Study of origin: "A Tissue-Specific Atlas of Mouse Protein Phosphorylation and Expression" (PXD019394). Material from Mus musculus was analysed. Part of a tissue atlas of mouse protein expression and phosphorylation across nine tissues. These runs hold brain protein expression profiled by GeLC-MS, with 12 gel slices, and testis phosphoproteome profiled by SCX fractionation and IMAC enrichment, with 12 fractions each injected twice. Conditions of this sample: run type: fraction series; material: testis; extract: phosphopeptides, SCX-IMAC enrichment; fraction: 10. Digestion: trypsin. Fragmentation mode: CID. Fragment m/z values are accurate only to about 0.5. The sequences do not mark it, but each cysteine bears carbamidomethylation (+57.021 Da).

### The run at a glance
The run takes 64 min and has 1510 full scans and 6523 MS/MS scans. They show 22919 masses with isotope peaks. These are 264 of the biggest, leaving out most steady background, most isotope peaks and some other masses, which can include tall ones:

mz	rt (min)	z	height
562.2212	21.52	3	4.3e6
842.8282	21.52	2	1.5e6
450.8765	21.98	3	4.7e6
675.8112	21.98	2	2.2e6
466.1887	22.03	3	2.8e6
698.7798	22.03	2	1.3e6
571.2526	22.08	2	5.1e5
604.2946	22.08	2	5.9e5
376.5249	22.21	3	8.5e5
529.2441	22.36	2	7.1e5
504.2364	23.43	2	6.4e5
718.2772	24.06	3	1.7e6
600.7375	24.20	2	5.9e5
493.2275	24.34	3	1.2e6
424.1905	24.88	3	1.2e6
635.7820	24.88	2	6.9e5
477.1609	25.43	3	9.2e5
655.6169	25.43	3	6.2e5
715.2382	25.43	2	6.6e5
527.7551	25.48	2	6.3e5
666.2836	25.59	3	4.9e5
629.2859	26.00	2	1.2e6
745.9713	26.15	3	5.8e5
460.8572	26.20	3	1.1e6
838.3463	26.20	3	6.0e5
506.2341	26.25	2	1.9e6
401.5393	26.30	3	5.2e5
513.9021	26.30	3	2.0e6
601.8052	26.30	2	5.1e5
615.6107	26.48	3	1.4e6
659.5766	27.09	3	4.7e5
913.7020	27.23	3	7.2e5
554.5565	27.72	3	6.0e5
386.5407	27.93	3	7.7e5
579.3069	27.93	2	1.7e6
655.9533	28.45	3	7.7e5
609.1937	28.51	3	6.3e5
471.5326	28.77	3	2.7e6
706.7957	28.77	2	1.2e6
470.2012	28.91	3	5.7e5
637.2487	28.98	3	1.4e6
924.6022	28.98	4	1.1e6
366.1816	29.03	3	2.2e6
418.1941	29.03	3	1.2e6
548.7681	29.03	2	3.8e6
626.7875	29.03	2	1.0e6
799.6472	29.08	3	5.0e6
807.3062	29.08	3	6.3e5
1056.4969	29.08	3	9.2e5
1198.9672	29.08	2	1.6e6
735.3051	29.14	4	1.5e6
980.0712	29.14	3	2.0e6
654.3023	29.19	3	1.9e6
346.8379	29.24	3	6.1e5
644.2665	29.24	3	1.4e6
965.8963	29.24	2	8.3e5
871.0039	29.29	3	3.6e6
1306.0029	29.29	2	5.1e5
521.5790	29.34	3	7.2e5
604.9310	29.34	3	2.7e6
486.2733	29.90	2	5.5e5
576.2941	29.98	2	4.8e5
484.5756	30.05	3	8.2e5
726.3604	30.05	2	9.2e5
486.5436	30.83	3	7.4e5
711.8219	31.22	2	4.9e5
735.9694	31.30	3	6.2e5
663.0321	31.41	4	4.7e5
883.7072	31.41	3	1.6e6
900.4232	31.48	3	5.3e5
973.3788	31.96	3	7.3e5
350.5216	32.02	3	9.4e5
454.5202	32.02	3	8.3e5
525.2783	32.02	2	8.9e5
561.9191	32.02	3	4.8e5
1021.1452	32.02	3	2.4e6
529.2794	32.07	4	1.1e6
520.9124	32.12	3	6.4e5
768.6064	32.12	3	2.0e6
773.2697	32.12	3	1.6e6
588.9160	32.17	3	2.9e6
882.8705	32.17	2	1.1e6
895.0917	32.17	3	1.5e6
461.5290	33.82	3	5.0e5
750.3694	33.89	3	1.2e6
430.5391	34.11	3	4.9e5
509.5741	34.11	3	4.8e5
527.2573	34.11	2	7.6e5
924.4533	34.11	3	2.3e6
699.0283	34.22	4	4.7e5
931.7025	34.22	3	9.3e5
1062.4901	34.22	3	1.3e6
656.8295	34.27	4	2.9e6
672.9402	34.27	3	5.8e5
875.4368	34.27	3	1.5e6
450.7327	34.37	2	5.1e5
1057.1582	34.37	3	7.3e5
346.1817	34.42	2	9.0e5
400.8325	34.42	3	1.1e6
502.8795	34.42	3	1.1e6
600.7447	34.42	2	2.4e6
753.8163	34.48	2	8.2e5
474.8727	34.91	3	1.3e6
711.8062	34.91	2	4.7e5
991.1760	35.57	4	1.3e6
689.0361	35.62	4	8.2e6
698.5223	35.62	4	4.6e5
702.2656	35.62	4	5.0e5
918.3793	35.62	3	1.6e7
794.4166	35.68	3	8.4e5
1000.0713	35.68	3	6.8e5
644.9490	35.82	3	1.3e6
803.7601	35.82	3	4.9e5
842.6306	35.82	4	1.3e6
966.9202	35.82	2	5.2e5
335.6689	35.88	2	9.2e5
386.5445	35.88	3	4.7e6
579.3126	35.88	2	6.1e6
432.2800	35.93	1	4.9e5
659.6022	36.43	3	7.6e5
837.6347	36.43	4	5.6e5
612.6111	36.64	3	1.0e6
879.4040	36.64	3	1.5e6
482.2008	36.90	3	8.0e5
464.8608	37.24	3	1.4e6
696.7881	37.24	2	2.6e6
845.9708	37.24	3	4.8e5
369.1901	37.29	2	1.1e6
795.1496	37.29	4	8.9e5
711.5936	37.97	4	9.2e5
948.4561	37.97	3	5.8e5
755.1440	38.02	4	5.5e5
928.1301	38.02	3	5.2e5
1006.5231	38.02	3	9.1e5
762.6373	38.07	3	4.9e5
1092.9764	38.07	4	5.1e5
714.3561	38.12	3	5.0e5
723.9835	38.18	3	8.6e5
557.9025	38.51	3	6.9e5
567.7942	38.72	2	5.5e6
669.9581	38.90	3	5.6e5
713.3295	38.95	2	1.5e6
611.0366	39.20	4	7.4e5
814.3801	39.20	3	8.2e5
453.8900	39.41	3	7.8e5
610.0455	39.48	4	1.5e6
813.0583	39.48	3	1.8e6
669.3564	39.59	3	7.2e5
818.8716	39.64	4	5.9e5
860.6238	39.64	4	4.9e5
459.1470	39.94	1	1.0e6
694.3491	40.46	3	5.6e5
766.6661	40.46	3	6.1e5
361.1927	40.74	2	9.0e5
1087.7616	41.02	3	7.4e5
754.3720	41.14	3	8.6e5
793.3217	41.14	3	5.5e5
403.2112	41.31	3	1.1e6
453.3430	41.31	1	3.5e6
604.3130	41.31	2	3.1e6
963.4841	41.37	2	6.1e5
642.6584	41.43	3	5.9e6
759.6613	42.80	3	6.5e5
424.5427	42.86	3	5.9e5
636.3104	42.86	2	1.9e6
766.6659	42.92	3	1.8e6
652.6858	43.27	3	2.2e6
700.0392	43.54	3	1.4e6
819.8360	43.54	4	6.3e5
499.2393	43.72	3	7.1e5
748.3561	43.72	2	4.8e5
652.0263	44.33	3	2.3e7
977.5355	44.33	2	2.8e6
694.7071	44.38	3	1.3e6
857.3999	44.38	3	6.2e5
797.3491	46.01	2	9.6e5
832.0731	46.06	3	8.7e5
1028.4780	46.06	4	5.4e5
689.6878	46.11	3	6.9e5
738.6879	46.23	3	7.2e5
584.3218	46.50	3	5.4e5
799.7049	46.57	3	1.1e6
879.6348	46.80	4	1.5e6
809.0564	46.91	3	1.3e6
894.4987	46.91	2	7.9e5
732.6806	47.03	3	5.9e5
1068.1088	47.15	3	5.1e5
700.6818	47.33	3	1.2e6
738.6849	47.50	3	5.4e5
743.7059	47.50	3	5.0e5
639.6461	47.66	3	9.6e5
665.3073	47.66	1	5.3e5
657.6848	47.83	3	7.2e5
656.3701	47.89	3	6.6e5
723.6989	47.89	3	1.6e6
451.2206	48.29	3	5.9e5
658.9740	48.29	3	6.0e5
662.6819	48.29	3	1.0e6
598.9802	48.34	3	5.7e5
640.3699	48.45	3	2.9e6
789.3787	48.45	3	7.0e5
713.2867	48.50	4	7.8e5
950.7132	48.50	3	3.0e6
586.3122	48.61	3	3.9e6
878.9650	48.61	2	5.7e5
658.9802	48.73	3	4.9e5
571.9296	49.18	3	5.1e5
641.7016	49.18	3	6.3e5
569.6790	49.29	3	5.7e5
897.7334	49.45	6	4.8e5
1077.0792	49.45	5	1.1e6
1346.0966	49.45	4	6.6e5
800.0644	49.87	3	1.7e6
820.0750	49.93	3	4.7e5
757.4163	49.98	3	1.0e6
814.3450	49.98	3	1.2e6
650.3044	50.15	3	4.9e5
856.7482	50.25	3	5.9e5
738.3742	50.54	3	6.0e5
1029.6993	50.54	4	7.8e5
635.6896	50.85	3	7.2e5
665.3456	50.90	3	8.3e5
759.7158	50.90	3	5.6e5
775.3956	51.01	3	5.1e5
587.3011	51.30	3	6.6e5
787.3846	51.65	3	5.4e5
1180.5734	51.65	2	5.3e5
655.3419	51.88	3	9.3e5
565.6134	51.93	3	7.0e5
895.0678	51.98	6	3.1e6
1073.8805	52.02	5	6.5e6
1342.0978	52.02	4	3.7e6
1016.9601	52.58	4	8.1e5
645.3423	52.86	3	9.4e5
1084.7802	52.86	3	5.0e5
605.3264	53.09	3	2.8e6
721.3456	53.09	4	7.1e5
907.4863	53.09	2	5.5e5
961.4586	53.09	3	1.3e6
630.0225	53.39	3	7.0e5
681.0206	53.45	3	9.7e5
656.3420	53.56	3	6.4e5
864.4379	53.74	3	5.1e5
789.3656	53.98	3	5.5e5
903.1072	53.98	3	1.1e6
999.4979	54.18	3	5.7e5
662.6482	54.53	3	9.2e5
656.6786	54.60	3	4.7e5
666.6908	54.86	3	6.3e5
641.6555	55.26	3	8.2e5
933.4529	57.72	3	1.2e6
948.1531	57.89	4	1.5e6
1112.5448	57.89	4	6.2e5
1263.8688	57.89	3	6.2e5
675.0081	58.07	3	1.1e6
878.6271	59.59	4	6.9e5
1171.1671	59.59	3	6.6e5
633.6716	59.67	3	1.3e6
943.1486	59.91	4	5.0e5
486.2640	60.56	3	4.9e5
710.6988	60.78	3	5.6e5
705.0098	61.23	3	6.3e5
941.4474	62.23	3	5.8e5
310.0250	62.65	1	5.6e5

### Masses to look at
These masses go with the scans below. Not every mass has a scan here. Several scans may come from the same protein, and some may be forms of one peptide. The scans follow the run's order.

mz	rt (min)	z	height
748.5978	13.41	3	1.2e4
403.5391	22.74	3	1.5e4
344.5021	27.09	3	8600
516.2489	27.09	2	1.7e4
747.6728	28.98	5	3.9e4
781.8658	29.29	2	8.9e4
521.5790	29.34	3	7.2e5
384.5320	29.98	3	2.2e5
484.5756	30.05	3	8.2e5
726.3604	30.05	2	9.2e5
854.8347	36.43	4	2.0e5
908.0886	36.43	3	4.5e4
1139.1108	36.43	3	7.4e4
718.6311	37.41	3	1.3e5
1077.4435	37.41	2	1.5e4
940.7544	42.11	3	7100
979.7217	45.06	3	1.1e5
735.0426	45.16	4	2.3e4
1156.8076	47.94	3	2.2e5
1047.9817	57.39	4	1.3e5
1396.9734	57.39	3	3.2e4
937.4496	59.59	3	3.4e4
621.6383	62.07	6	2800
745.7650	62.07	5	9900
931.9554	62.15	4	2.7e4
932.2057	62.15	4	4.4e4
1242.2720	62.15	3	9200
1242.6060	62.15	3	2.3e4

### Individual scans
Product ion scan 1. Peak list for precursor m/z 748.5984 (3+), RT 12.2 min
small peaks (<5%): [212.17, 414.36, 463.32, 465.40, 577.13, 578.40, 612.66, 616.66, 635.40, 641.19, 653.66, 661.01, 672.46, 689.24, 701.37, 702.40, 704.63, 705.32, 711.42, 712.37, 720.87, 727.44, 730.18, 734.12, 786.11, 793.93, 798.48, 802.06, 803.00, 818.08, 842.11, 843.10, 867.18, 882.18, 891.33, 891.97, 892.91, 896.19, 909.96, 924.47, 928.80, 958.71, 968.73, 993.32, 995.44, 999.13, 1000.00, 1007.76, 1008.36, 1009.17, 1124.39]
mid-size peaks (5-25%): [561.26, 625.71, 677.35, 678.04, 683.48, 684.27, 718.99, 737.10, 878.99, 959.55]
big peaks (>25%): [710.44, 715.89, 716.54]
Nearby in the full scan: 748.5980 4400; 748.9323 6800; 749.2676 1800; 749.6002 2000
Candidates, best first:
1. TKS[Phospho]DES[Phospho]GEEKNGDEDCQR 90%
2. T[Phospho]KSDES[Phospho]GEEKNGDEDCQR 10%
From: La-related protein 1 (Larp1, Q6ZQ58)
Ion assignments (best match):
y8	993.32
y12^2	718.99
y15^2	924.47
b5	641.19
b11^2	683.48
b15^2	891.33
y5-18	689.24
b10-98^2	577.13
y9^2 or y4-17	561.26
parent-98^3	715.89

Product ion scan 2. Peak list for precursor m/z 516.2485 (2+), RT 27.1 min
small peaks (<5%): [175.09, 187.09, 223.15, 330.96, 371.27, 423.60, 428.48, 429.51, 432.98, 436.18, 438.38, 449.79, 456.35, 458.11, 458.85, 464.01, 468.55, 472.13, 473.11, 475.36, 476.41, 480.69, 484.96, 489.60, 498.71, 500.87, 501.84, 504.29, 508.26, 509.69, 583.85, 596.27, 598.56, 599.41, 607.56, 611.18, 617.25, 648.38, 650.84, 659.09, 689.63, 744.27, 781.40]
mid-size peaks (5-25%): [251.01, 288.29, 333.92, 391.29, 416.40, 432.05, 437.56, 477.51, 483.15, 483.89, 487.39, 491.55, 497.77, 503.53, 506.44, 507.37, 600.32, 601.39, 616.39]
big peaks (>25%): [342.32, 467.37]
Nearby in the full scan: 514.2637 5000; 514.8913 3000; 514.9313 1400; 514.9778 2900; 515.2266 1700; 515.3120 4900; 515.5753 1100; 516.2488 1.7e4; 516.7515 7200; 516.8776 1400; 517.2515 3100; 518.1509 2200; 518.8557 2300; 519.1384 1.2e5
Candidates, best first:
1. SYT[Phospho]PSKIR 99%
From: Sorting nexin 3 (Snx3, D3Z6Z0)
Ion assignments:
y1	175.09
y2	288.29
y3	416.40
y4	503.53
y5	600.32
y6	781.40
b3	432.05
b5	616.39
b6	744.27
y6-98^2	342.32
parent-98^2	467.37
parent-18^2	507.37
y5 13C	601.39
b5 13C	617.25

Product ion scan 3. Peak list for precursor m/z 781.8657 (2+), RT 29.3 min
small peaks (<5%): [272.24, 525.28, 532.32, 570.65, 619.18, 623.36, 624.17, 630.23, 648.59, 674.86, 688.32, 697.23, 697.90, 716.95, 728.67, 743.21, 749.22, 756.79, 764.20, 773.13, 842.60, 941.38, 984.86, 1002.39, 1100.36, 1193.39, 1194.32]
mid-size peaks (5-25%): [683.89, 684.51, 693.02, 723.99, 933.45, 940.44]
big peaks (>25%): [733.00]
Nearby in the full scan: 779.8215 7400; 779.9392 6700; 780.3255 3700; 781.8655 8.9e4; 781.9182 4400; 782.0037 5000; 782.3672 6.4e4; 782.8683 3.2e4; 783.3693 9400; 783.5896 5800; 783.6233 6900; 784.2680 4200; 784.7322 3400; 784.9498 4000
Candidates, best first:
1. VLLHS[Phospho]PGRPSS[Phospho]PR 75%
2. VLLHS[Phospho]PGRPS[Phospho]SPR 15%
From: PDZ and LIM domain protein 2 (Pdlim2, Q8R1G6)
Ion assignments (best match):
y2	272.24
y5	623.36
y8	933.45
y9	1100.36
y10^2	619.18
b8	940.44
y5-98	525.28
y9-98	1002.39
b5-98	532.32
b8-98	842.60
b11-98	1193.39
parent-98^2	733.00
y5 13C	624.17
b8 13C	941.38
b11-98 13C	1194.32

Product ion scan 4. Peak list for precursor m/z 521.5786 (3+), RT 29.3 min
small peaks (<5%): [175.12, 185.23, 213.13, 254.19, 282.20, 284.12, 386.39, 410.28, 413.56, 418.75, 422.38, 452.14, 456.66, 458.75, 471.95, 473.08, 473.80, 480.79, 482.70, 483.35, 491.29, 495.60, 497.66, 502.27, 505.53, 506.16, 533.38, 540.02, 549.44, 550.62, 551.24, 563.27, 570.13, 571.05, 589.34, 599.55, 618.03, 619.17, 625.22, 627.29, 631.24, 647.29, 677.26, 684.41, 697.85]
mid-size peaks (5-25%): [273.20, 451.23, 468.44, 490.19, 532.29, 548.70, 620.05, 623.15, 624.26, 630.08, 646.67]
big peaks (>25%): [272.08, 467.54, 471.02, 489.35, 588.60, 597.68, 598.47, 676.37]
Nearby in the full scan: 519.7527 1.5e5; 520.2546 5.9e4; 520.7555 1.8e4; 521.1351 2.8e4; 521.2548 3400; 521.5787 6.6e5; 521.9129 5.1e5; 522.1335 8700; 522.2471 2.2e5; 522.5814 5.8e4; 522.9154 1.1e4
Candidates, best first:
1. VLLHS[Phospho]PGRPSS[Phospho]PR 95%
From: PDZ and LIM domain protein 2 (Pdlim2, Q8R1G6)
Ion assignments:
y1	175.12
y2	272.08
y5	623.15
y8^2	467.54
y9^2	550.62
y10^2	619.17
b2	213.13
b5	630.08
b8^2	471.02
b5-98	532.29
b11-98^2	597.68
parent-98^3	489.35
b5-98 13C	533.38
b5 13C	631.24

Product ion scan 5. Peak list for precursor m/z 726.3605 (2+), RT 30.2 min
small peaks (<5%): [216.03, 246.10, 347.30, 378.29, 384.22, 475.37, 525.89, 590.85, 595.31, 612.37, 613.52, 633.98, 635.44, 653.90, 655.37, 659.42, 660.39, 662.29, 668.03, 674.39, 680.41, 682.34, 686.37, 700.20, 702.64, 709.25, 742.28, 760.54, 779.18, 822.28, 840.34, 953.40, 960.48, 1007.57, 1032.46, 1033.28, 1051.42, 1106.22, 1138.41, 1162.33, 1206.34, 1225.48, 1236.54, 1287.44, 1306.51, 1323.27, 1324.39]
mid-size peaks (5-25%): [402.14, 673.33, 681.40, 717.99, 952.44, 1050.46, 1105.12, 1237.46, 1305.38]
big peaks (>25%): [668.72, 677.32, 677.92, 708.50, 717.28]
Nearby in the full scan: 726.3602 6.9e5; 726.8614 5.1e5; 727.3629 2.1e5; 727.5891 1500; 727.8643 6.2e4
Candidates, best first:
1. KSGEPLS[Phospho]PTQTVK 99%
From: Acrosomal protein KIAA1210 (Kiaa1210, E9Q0C6)
Ion assignments:
y2	246.10
y3	347.30
y6	673.33
y7	840.34
y9	1050.46
y9^2	525.89
y11	1236.54
y12^2	662.29
b4	402.14
b6	612.37
b7	779.18
y6-18	655.37
y7-98	742.28
y9-98	952.44
y9-18	1032.46
y12-98	1225.48
y12-98^2	613.52
b4-18	384.22
b6-17	595.31
b7-98	681.40
parent-98^2	677.32
parent-18^2	717.28
y6 13C	674.39
b7-98 13C	682.34
y9-18 13C	1033.28
y9 13C	1051.42

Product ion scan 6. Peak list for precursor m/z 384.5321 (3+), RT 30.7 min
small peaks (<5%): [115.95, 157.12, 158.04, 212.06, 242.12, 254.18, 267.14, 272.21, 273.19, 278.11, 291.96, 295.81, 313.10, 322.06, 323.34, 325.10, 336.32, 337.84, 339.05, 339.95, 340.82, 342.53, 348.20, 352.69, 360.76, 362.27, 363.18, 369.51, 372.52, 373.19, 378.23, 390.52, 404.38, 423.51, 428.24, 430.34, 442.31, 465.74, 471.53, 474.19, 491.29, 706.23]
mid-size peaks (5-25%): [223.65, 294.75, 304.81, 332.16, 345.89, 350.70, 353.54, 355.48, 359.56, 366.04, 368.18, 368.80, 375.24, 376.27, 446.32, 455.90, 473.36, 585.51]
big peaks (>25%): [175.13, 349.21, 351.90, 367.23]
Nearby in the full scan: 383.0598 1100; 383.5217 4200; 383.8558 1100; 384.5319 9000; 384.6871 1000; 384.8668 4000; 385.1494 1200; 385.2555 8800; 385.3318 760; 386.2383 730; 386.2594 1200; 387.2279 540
Candidates, best first:
1. LKLS[Phospho]PSPSSR 75%
2. LKLSPS[Phospho]PSSR 15%
From: Lamin-B1 (Lmnb1, P14733) (or a close relative)
Ion assignments (best match):
y1	175.13
y3	349.21
y4	446.32
y4^2	223.65
y5^2	267.14
y8^2	455.90
b2	242.12
b3	355.48
y3-17	332.16
b6-98^2	304.81
parent-98^3	351.90

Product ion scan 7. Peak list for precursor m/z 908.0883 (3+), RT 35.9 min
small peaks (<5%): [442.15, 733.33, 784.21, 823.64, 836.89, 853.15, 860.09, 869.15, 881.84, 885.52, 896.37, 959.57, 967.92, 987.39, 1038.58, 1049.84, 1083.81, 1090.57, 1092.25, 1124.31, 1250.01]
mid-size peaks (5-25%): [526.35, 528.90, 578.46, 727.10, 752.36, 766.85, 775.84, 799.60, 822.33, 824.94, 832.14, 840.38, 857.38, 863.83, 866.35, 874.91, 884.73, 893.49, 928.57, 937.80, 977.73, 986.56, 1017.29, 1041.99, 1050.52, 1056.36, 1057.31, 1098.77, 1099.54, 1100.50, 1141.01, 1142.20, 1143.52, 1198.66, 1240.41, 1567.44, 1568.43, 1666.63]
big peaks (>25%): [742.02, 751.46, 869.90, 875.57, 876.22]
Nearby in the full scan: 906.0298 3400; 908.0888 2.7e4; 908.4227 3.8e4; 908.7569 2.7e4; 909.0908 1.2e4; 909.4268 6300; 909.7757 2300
Candidates, best first:
1. PNDDTFGKPST[Phospho]PTEVPHAPGAPPQGK 50%
2. PNDDTFGKPS[Phospho]TPTEVPHAPGAPPQGK 40%
3. PNDDT[Phospho]FGKPSTPTEVPHAPGAPPQGK 5%
From: Doublesex- and mab-3-related transcription factor 1 (Dmrt1, Q9QZ59)
Ion assignments (best match):
y5	526.35
y8	751.46
y9	822.33
y10	959.57
y11	1056.36
y11^2	528.90
y15^2	742.02
y17^2	876.22
y22^2	1141.01
y23^2	1198.66
b4	442.15
b11	1240.41
b14	1567.44
b14^2	784.21
b15	1666.63
b18^2	986.56
y11-18	1038.58
y20-98^2	967.92
y22-98^2	1092.25
y25-18^3	869.90
b8-18	857.38
b21-98^2	1049.84
y12^2 or y17-18^3	578.46
b22-98^2 or b21^2	1098.77
parent-98^3	875.57
y8 13C	752.36
b14 13C	1568.43

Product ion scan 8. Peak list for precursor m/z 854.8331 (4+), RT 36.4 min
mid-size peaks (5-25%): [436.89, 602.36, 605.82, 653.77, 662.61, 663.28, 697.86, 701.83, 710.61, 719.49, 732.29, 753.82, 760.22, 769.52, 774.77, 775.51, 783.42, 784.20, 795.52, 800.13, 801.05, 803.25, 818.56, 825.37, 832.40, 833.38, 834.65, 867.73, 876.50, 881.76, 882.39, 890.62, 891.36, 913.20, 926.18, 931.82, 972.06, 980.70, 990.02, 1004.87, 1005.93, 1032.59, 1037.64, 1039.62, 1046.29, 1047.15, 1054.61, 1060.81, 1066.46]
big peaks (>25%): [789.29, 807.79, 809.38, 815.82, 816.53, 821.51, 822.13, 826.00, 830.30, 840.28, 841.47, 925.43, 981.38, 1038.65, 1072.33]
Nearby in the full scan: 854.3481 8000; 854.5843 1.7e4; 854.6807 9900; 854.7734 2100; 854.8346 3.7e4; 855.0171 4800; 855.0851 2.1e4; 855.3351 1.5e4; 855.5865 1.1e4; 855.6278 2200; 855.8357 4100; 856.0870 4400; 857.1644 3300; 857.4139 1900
Candidates, best first:
1. SNTTCDGDKESEIEDVET[Phospho]DSGNS[Phospho]PEDLRR picked at isotope +1 50%
2. SNTTCDGDKESEIEDVET[Phospho]DS[Phospho]GNSPEDLRR picked at isotope +1 20%
3. SNTTCDGDKESEIEDVETDS[Phospho]GNS[Phospho]PEDLRR picked at isotope +1 15%
4. SN[Deamidated]TTCDGDKESEIEDVET[Phospho]DS[Phospho]GNSPEDLRR 5%
From: Mesoderm induction early response protein 3 (Mier3, Q3UHF3)
Ion assignments (best match):
y8	1066.46
y10^2	605.82
y12^2	753.82
y14^2	867.73
y15^2	925.43
y16^2	990.02
y23^3	913.20
y27^3	1072.33
b13^2	719.49
b15^2	841.47
y15-98^2	876.50
b19-98^2	1054.61
y17^2 or b18^2	1046.29
parent-98^4	830.30

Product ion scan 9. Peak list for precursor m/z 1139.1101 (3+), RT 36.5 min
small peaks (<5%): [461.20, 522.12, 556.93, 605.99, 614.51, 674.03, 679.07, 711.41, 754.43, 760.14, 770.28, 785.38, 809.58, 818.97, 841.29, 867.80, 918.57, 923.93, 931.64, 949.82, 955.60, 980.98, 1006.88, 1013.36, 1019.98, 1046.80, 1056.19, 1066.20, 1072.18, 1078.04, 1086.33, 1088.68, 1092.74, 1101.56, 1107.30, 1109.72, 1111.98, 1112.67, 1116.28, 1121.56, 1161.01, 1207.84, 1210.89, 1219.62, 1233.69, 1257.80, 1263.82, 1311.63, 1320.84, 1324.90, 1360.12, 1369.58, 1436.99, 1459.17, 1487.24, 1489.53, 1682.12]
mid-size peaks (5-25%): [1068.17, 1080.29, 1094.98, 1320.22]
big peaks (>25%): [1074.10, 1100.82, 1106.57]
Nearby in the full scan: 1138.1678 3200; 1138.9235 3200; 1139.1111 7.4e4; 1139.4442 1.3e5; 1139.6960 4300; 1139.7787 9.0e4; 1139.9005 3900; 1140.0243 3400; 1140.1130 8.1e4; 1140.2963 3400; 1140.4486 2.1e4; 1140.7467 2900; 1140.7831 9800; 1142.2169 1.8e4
Candidates, best first:
1. SNTTCDGDKESEIEDVET[Phospho]DSGNS[Phospho]PEDLRR 35%
2. SNTTCDGDKESEIEDVET[Phospho]DS[Phospho]GNSPEDLRR 25%
3. SNTTCDGDKES[Phospho]EIEDVETDSGNS[Phospho]PEDLRR 5%
From: Mesoderm induction early response protein 3 (Mier3, Q3UHF3), if the peptide is right
Ion assignments (best match):
y6	785.38
y17^2	1046.80
y27^3	1072.18
b6	679.07
b17^2	955.60
y10-98^2	556.93
y11-98^2	614.51
y12-17	1489.53
y23-98^2	1320.22
a10	1080.29
parent-98^3	1106.57

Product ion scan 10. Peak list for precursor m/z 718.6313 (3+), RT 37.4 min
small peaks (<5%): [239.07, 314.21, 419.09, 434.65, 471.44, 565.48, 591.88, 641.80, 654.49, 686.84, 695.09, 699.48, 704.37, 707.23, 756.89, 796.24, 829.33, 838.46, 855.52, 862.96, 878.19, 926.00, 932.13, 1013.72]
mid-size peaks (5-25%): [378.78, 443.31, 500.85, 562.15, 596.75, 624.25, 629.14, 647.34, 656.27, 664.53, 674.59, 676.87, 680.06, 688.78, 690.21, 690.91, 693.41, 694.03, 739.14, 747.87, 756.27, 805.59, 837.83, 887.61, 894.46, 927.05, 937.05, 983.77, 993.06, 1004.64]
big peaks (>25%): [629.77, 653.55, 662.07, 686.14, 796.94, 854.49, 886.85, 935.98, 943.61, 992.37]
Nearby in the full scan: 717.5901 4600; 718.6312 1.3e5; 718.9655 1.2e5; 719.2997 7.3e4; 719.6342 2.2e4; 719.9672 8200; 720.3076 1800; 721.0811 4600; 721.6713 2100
Candidates, best first:
1. GLLYDS[Phospho]S[Phospho]EEDEERPARK 99%
From: DNA replication licensing factor MCM2 (Mcm2, P97310)
Ion assignments:
y4	471.44
y6	756.27
y8^2	500.85
y9^2	565.48
y10^2	629.77
y12^2	796.94
y13^2	854.49
y14^2	935.98
y14^3	624.25
y15^2	992.37
y15^3	662.07
b5	562.15
b16^2	1004.64
y12-98^2	747.87
y13-98^2	805.59
y14-98^2	886.85
y15-98^2	943.61
parent-98^3	686.14

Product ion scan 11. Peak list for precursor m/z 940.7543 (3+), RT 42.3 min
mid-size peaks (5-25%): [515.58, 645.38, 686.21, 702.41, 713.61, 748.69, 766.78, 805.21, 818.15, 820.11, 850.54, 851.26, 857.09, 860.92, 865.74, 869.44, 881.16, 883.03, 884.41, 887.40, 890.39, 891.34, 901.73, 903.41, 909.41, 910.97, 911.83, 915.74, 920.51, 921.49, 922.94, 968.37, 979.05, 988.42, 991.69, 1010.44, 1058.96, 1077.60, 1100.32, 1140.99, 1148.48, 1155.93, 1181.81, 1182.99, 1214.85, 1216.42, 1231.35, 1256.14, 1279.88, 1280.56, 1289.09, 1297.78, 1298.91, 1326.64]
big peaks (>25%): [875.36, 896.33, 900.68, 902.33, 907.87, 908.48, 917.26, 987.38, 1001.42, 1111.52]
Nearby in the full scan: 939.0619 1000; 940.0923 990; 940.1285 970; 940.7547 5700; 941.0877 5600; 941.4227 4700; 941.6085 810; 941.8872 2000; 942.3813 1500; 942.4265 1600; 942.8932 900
Candidates, best first:
1. SHSESASPSALSSS[Phospho]PNNLSPTGWSQPK 40%
2. SHSESASPSALS[Phospho]SSPNNLSPTGWSQPK 20%
3. SHSESASPSALSS[Phospho]SPNNLSPTGWSQPK 15%
4. SHSESASPS[Phospho]ALSSSPNNLSPTGWSQPK 10%
From: RAF proto-oncogene serine/threonine-protein kinase (Raf1, Q99N57)
Ion assignments (best match):
y5	645.38
y6	702.41
y8	900.68
y9	987.38
y13^2	713.61
y21^2	1111.52
y25^2	1298.91
b7	686.21
b17^2	860.92
b18^2	917.26
y20-18^2	1058.96
b19-98^2 or y26^3	911.83
b23^2 or y23-18^2	1181.81
parent-98^3	907.87
y8 13C	901.73
y9 13C	988.42

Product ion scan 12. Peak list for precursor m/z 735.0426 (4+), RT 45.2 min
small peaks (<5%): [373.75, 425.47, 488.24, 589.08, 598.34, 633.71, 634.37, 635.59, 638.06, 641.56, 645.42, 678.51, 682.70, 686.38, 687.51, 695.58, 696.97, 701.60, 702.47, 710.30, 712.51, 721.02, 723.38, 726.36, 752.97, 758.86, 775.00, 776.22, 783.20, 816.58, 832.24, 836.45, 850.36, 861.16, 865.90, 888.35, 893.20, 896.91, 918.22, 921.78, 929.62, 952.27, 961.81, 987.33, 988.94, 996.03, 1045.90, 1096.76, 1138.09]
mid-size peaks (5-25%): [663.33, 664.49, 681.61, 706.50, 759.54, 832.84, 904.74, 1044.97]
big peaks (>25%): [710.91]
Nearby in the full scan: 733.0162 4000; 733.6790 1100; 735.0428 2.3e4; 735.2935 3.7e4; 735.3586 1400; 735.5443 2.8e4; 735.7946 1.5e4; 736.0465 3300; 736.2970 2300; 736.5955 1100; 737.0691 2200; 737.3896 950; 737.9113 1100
Candidates, best first:
1. KNTFTAWS[Phospho]EEDS[Phospho]DYEIDDRDVNK 85%
2. KNTFTAWS[Phospho]EEDSDY[Phospho]EIDDRDVNK 10%
From: La-related protein 1 (Larp1, Q6ZQ58)
Ion assignments (best match):
y12^2	775.00
y14^2	896.91
y16^2	1044.97
y17^2	1138.09
b6	663.33
y16-98^2	996.03
y22-98^3	904.74
b10-98^2	589.08
b11-18^2	686.38
parent-98^4	710.91

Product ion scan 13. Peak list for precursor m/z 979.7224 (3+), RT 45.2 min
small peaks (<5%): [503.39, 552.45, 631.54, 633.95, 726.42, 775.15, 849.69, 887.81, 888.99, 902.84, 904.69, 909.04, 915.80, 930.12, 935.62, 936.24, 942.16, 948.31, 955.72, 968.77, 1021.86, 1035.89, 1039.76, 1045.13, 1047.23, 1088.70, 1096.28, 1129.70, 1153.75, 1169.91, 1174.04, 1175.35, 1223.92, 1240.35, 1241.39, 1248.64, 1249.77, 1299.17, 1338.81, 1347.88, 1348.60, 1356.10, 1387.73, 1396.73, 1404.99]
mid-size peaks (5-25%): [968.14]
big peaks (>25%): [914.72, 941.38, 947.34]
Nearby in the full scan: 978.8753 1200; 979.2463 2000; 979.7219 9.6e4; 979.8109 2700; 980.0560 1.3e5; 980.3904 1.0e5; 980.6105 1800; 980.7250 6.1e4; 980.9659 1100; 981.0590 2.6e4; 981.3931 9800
Candidates, best first:
1. KNTFTAWS[Phospho]EEDS[Phospho]DYEIDDRDVNK 55%
2. KNTFTAWSEEDS[Phospho]DY[Phospho]EIDDRDVNK 15%
3. KNTFT[Phospho]AWSEEDS[Phospho]DYEIDDRDVNK 10%
4. KNTFT[Phospho]AWS[Phospho]EEDSDYEIDDRDVNK 5%
From: La-related protein 1 (Larp1, Q6ZQ58)
Ion assignments (best match):
y16^2	1045.13
y19^2	1223.92
b18^2	1153.75
y22-98^2	1356.10
b14-18^2	909.04
parent-98^3	947.34

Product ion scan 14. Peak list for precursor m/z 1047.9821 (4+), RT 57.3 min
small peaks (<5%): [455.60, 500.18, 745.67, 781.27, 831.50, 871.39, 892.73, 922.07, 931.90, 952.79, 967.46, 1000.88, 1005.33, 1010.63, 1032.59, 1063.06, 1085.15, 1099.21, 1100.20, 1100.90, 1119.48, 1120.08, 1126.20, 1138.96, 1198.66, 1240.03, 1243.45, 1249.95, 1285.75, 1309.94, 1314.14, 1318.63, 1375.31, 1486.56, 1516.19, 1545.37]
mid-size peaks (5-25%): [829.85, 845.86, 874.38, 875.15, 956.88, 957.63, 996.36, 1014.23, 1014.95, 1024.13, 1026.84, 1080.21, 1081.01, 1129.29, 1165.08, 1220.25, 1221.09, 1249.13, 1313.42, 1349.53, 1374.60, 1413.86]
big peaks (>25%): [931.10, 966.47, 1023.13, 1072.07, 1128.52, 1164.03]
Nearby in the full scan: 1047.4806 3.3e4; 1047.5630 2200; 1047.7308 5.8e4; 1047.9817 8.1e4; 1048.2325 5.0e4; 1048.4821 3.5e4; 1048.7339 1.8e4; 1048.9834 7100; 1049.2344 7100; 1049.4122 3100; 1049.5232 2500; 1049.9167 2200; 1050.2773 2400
Candidates, best first:
1. DYRPIPELDVYEAEGLALDDEDVEELTAS[Phospho]QREAAER picked at isotope +2 85%
2. DYRPIPELDVYEAEGLALDDEDVEELT[Phospho]ASQREAAER picked at isotope +2 15%
From: DNA replication licensing factor MCM2 (Mcm2, P97310)
Ion assignments (best match):
y16^2	956.88
y18^2	1072.07
y19^2	1128.52
y20^2	1164.03
y21^2	1220.25
y22^2	1249.13
y25^2	1413.86
b7	871.39
b15^2	874.38
b16^2	931.10
b18-18^2	1014.23
b17^2 or b8-18	966.47

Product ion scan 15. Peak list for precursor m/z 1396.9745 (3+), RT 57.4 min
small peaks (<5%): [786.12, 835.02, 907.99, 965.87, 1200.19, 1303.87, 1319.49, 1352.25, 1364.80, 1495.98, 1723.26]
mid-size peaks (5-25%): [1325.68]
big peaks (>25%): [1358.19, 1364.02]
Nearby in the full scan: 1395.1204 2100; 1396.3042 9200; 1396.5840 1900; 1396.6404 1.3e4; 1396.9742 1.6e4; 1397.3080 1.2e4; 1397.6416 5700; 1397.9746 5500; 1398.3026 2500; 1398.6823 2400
Candidates, best first:
1. DYRPIPELDVYEAEGLALDDEDVEELTAS[Phospho]QREAAER picked at isotope +2 45%
2. DYRPIPELDVYEAEGLALDDEDVEELT[Phospho]ASQREAAER picked at isotope +2 15%
From: DNA replication licensing factor MCM2 (Mcm2, P97310), if the peptide is right
Ion assignments (best match):
y35^3	1358.19
y14-98^2	786.12
y16-98^2	907.99
y17-98^2	965.87
y27-98^2	1495.98
y35-98^3	1325.68
parent-98^3	1364.02

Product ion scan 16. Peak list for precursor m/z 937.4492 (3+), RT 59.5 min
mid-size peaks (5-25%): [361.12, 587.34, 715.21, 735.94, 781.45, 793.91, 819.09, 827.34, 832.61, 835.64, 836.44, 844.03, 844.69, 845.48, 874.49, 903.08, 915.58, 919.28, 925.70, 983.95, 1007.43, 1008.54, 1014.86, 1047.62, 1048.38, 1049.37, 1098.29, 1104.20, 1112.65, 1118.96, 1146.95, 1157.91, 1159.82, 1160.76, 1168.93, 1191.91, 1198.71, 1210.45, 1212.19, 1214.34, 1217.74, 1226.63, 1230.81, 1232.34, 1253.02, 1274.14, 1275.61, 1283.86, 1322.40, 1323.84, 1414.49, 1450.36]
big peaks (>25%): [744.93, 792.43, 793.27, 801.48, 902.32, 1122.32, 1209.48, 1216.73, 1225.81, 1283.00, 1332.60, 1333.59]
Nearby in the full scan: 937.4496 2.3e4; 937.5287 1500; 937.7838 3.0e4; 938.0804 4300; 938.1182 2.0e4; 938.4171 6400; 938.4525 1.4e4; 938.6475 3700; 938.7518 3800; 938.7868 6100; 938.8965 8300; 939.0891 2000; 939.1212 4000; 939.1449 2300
Candidates, best first:
1. EMAEIRDQMQQQLSDYEQLLDVK 99%
From: Lamin-B1 (Lmnb1, P14733)
Ion assignments:
y3	361.12
y5	587.34
y6	715.21
y8	1007.43
y9	1122.32
y10	1209.48
y11	1322.40
y15^2	919.28
y18^2	1118.96
y21^2	1275.61
b9	1104.20
b10	1232.34
b12^2	744.93
b13^2	801.48
b15^2	902.32
b17^2	1048.38
b18^2	1112.65
b19^2	1168.93
b20^2	1225.81
b21^2	1283.00
b22^2	1332.60
b10-18	1214.34
b13-18^2	792.43
b14-18^2	835.64
b19-18^2	1159.82
b21-18^2	1274.14
b16^2 or y16^2	983.95
y8 13C	1008.54
y10 13C	1210.45

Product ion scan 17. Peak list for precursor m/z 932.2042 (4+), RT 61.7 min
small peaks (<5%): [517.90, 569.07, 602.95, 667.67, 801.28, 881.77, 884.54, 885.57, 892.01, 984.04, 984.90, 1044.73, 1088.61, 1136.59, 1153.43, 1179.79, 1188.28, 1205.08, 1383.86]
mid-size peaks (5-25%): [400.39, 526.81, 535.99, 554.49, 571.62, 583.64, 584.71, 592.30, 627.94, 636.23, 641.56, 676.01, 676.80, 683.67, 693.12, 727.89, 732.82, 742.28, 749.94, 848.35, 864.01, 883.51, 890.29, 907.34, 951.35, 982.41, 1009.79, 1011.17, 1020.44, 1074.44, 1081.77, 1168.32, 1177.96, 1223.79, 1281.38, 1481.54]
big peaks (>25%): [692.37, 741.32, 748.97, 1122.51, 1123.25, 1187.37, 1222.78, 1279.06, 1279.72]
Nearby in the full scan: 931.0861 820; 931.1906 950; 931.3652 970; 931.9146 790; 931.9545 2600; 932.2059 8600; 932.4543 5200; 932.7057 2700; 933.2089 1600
Candidates, best first:
1. LRSQS[Phospho]ECQVLAEPEGVVAADWDILMQPPPRPR picked at isotope +1 45%
2. LRS[Phospho]QSECQVLAEPEGVVAADWDILMQPPPRPR picked at isotope +1 45%
From: Acrosomal protein KIAA1210 (Kiaa1210, E9Q0C6)
Ion assignments (best match):
y10^2	602.95
y18^2	1009.79
y20^2	1122.51
y20^3	748.97
y21^2	1187.37
y22^2	1222.78
y23^2	1279.06
b9	1168.32
b9^2	584.71
b10	1281.38
b11^2	676.80
b12	1481.54
b5-98	554.49
b9-98^2	535.99
b10-98^2	592.30
b11-98^2	627.94
b12-98^2	692.37
b16-98^2	883.51
b12^2 or b13-98^2	741.32
y19^2 or y9-17	1074.44

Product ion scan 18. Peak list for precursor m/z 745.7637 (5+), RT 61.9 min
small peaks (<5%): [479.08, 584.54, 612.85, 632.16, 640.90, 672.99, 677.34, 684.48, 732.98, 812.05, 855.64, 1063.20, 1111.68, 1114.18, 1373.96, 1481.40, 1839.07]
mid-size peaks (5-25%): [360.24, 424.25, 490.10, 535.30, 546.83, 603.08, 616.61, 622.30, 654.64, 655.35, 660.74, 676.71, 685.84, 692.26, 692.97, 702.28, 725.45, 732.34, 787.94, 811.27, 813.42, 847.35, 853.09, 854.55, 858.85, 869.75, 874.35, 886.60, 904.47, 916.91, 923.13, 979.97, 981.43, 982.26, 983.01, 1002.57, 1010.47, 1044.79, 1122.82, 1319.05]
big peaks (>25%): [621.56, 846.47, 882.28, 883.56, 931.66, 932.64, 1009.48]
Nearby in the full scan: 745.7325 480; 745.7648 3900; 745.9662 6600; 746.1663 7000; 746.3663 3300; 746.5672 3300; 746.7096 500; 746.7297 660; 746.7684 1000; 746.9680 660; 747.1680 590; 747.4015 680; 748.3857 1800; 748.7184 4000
Candidates, best first:
1. LRSQS[Phospho]ECQVLAEPEGVVAADWDILMQPPPRPR 50%
2. LRS[Phospho]QSECQVLAEPEGVVAADWDILMQPPPRPR 50%
From: Acrosomal protein KIAA1210 (Kiaa1210, E9Q0C6)
Ion assignments (best match):
y5	622.30
y6^2	360.24
y7^2	424.25
y8^2	490.10
y10^2	603.08
y11^2	660.74
y13^2	811.27
y14^2	846.47
y15^2	882.28
y16^2	931.66
y16^3	621.56
y17^3	654.64
y18^2	1009.48
y20^2	1122.82
y23^3	853.09
y24^3	886.60
b8^2	535.30
b11^2	676.71
b14^2	854.55
y6-17	702.28
b12-98^2	692.26
b12-18^2	732.34
b16-98^2	883.56

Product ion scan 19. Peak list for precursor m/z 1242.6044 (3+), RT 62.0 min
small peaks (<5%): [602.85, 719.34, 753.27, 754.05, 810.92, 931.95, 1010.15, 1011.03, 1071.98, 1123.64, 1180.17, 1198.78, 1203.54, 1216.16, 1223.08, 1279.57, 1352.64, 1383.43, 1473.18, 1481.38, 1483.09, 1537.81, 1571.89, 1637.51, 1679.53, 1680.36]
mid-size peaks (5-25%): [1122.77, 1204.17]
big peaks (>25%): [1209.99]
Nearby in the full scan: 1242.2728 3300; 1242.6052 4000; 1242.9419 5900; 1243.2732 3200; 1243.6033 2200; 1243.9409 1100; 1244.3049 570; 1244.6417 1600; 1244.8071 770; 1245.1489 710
Candidates, best first:
1. LRSQS[Phospho]ECQVLAEPEGVVAADWDILMQPPPRPR picked at isotope +1 55%
2. LRS[Phospho]QSECQVLAEPEGVVAADWDILMQPPPRPR picked at isotope +1 30%
3. LRS[Phospho]QSECQVLAEPEGVVAADWDILMQ[Deamidated]PPPRPR 5%
From: Acrosomal protein KIAA1210 (Kiaa1210, E9Q0C6)
Ion assignments (best match):
y6	719.34
y20^2	1122.77
y22^2	1223.08
y23^2	1279.57
b12	1481.38
parent-98^3	1209.99

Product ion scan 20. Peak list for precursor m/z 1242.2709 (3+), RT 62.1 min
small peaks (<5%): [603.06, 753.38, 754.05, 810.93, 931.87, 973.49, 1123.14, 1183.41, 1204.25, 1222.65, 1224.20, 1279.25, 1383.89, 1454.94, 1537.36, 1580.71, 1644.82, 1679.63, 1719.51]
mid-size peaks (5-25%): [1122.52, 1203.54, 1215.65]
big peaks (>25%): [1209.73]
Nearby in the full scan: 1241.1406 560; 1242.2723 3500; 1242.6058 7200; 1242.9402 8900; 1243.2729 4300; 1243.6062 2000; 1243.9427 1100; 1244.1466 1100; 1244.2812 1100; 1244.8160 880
Candidates, best first:
1. LRS[Phospho]QSECQVLAEPEGVVAADWDILMQPPPRPR 75%
2. LRSQS[Phospho]ECQVLAEPEGVVAADWDILMQPPPRPR 15%
From: Acrosomal protein KIAA1210 (Kiaa1210, E9Q0C6)
Ion assignments (best match):
y10^2	603.06
y20^2	1122.52
y22^2	1222.65
b21^2	1203.54
parent-98^3	1209.73

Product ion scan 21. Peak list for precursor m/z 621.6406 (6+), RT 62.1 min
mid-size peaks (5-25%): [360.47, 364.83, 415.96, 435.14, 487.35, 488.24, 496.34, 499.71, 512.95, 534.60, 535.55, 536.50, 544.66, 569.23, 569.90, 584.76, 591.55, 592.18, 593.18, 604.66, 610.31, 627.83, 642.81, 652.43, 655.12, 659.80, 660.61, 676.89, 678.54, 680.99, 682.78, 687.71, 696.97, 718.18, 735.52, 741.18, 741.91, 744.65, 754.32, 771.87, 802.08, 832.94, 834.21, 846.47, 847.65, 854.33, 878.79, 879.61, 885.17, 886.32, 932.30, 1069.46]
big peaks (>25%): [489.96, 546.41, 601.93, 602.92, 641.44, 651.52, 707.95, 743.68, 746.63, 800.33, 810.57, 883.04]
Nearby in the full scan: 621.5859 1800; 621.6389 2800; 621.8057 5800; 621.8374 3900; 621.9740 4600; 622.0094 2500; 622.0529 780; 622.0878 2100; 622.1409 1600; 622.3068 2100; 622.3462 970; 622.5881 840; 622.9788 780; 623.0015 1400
Candidates, best first:
1. LRS[Phospho]QSECQVLAEPEGVVAADWDILMQPPPRPR 50%
2. LRSQS[Phospho]ECQVLAEPEGVVAADWDILMQPPPRPR 50%
From: Acrosomal protein KIAA1210 (Kiaa1210, E9Q0C6)
Ion assignments (best match):
y6^2	360.47
y8^2	489.96
y9^2	546.41
b8	1069.46
b9^2	584.76
b10^2	641.44
b11^2	676.89
b14^2	854.33
b15^2	883.04
b11-98^2	627.83
b15-98^2	834.21

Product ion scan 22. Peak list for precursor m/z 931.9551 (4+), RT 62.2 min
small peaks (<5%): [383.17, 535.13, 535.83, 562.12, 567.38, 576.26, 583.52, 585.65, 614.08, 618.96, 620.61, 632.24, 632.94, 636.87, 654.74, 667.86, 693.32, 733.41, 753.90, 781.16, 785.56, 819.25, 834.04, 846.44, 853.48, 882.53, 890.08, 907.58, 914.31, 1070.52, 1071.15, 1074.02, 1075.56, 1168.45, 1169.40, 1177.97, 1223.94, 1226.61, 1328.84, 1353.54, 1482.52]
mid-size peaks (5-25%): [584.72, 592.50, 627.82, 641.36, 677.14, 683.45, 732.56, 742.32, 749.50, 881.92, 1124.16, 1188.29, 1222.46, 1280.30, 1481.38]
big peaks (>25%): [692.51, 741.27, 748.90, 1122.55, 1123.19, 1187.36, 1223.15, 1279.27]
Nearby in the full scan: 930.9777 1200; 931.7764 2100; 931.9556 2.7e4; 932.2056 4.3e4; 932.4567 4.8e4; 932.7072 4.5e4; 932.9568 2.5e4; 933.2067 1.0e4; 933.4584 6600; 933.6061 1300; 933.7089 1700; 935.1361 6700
Candidates, best first:
1. LRS[Phospho]QSECQVLAEPEGVVAADWDILMQPPPRPR 45%
2. LRSQS[Phospho]ECQVLAEPEGVVAADWDILMQPPPRPR 40%
From: Acrosomal protein KIAA1210 (Kiaa1210, E9Q0C6)
Ion assignments (best match):
y19^2	1074.02
y20^2	1122.55
y20^3	748.90
y21^2	1187.36
y22^2	1222.46
y23^2	1279.27
y24^2	1328.84
b9	1168.45
b12	1481.38
b6-98	683.45
b9-98	1070.52
b10-98^2	592.50
b11-98^2	627.82
b12-98^2	692.51
b15-98^2	834.04
b12^2 or b13-98^2	741.27
b12 13C	1482.52

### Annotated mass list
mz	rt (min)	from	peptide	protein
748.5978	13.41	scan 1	TKS[Phospho]DES[Phospho]GEEKNGDEDCQR (site uncertain)	Larp1
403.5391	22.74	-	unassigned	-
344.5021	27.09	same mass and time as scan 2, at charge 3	SYT[Phospho]PSKIR	Snx3
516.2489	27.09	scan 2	SYT[Phospho]PSKIR	Snx3
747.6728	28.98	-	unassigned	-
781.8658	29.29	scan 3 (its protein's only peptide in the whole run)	VLLHS[Phospho]PGRPSS[Phospho]PR (site uncertain)	Pdlim2 (rests on one peptide)
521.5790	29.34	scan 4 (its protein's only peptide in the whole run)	VLLHS[Phospho]PGRPSS[Phospho]PR	Pdlim2 (rests on one peptide)
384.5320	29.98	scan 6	LKLS[Phospho]PSPSSR (site uncertain)	Lmnb1 (or a close relative)
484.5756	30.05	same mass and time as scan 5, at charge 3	KSGEPLS[Phospho]PTQTVK	Kiaa1210
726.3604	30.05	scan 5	KSGEPLS[Phospho]PTQTVK	Kiaa1210
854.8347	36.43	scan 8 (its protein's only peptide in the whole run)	SNTTCDGDKESEIEDVET[Phospho]DSGNS[Phospho]PEDLRR picked at isotope +1 (modification uncertain)	Mier3 (rests on one peptide)
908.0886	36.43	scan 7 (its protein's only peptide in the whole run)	PNDDTFGKPST[Phospho]PTEVPHAPGAPPQGK (site uncertain)	Dmrt1 (rests on one peptide)
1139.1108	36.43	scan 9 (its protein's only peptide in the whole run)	SNTTCDGDKESEIEDVET[Phospho]DSGNS[Phospho]PEDLRR (only a guess)	Mier3, if the peptide is right (rests on one peptide)
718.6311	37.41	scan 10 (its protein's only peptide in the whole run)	GLLYDS[Phospho]S[Phospho]EEDEERPARK	Mcm2 (rests on one peptide)
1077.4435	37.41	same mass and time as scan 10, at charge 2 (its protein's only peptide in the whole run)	GLLYDS[Phospho]S[Phospho]EEDEERPARK	Mcm2 (rests on one peptide)
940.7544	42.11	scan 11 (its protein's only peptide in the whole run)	SHSESASPSALSSS[Phospho]PNNLSPTGWSQPK (site uncertain)	Raf1 (rests on one peptide)
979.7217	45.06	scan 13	KNTFTAWS[Phospho]EEDS[Phospho]DYEIDDRDVNK (site uncertain)	Larp1
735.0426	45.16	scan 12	KNTFTAWS[Phospho]EEDS[Phospho]DYEIDDRDVNK (site uncertain)	Larp1
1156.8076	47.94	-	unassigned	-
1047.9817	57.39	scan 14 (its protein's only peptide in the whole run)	DYRPIPELDVYEAEGLALDDEDVEELTAS[Phospho]QREAAER picked at isotope +2 (site uncertain)	Mcm2 (rests on one peptide)
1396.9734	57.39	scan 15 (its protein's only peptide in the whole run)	DYRPIPELDVYEAEGLALDDEDVEELTAS[Phospho]QREAAER picked at isotope +2 (only a guess)	Mcm2, if the peptide is right (rests on one peptide)
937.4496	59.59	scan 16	EMAEIRDQMQQQLSDYEQLLDVK	Lmnb1
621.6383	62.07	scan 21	LRS[Phospho]QSECQVLAEPEGVVAADWDILMQPPPRPR (site uncertain)	Kiaa1210
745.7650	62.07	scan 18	LRSQS[Phospho]ECQVLAEPEGVVAADWDILMQPPPRPR (site uncertain)	Kiaa1210
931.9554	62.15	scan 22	LRS[Phospho]QSECQVLAEPEGVVAADWDILMQPPPRPR (site uncertain)	Kiaa1210
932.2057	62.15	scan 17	LRSQS[Phospho]ECQVLAEPEGVVAADWDILMQPPPRPR picked at isotope +1 (site uncertain)	Kiaa1210
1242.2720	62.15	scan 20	LRS[Phospho]QSECQVLAEPEGVVAADWDILMQPPPRPR (site uncertain)	Kiaa1210
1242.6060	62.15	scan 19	LRSQS[Phospho]ECQVLAEPEGVVAADWDILMQPPPRPR picked at isotope +1 (modification uncertain)	Kiaa1210

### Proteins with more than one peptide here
- Scans 1, 12 and 13: 2 peptides of La-related protein 1 (Larp1, Q6ZQ58). These scans cover residues 196-213 and 597-619 of its 1072 residues.
- Scans 5, 17, 18, 19, 20, 21 and 22: 2 peptides of Acrosomal protein KIAA1210 (Kiaa1210, E9Q0C6). These scans cover residues 739-751 and 754-785 of its 1637 residues.
- Scans 6 and 16: 2 peptides of Lamin-B1 (Lmnb1, P14733). These scans cover residues 346-368 and 389-398 of its 588 residues. 1 of the peptides could also come from a close relative.
- Scans 10 and 14: 2 peptides of DNA replication licensing factor MCM2 (Mcm2, P97310). These scans cover residues 80-115 and 134-150 of its 904 residues. Scan 15 may belong here too.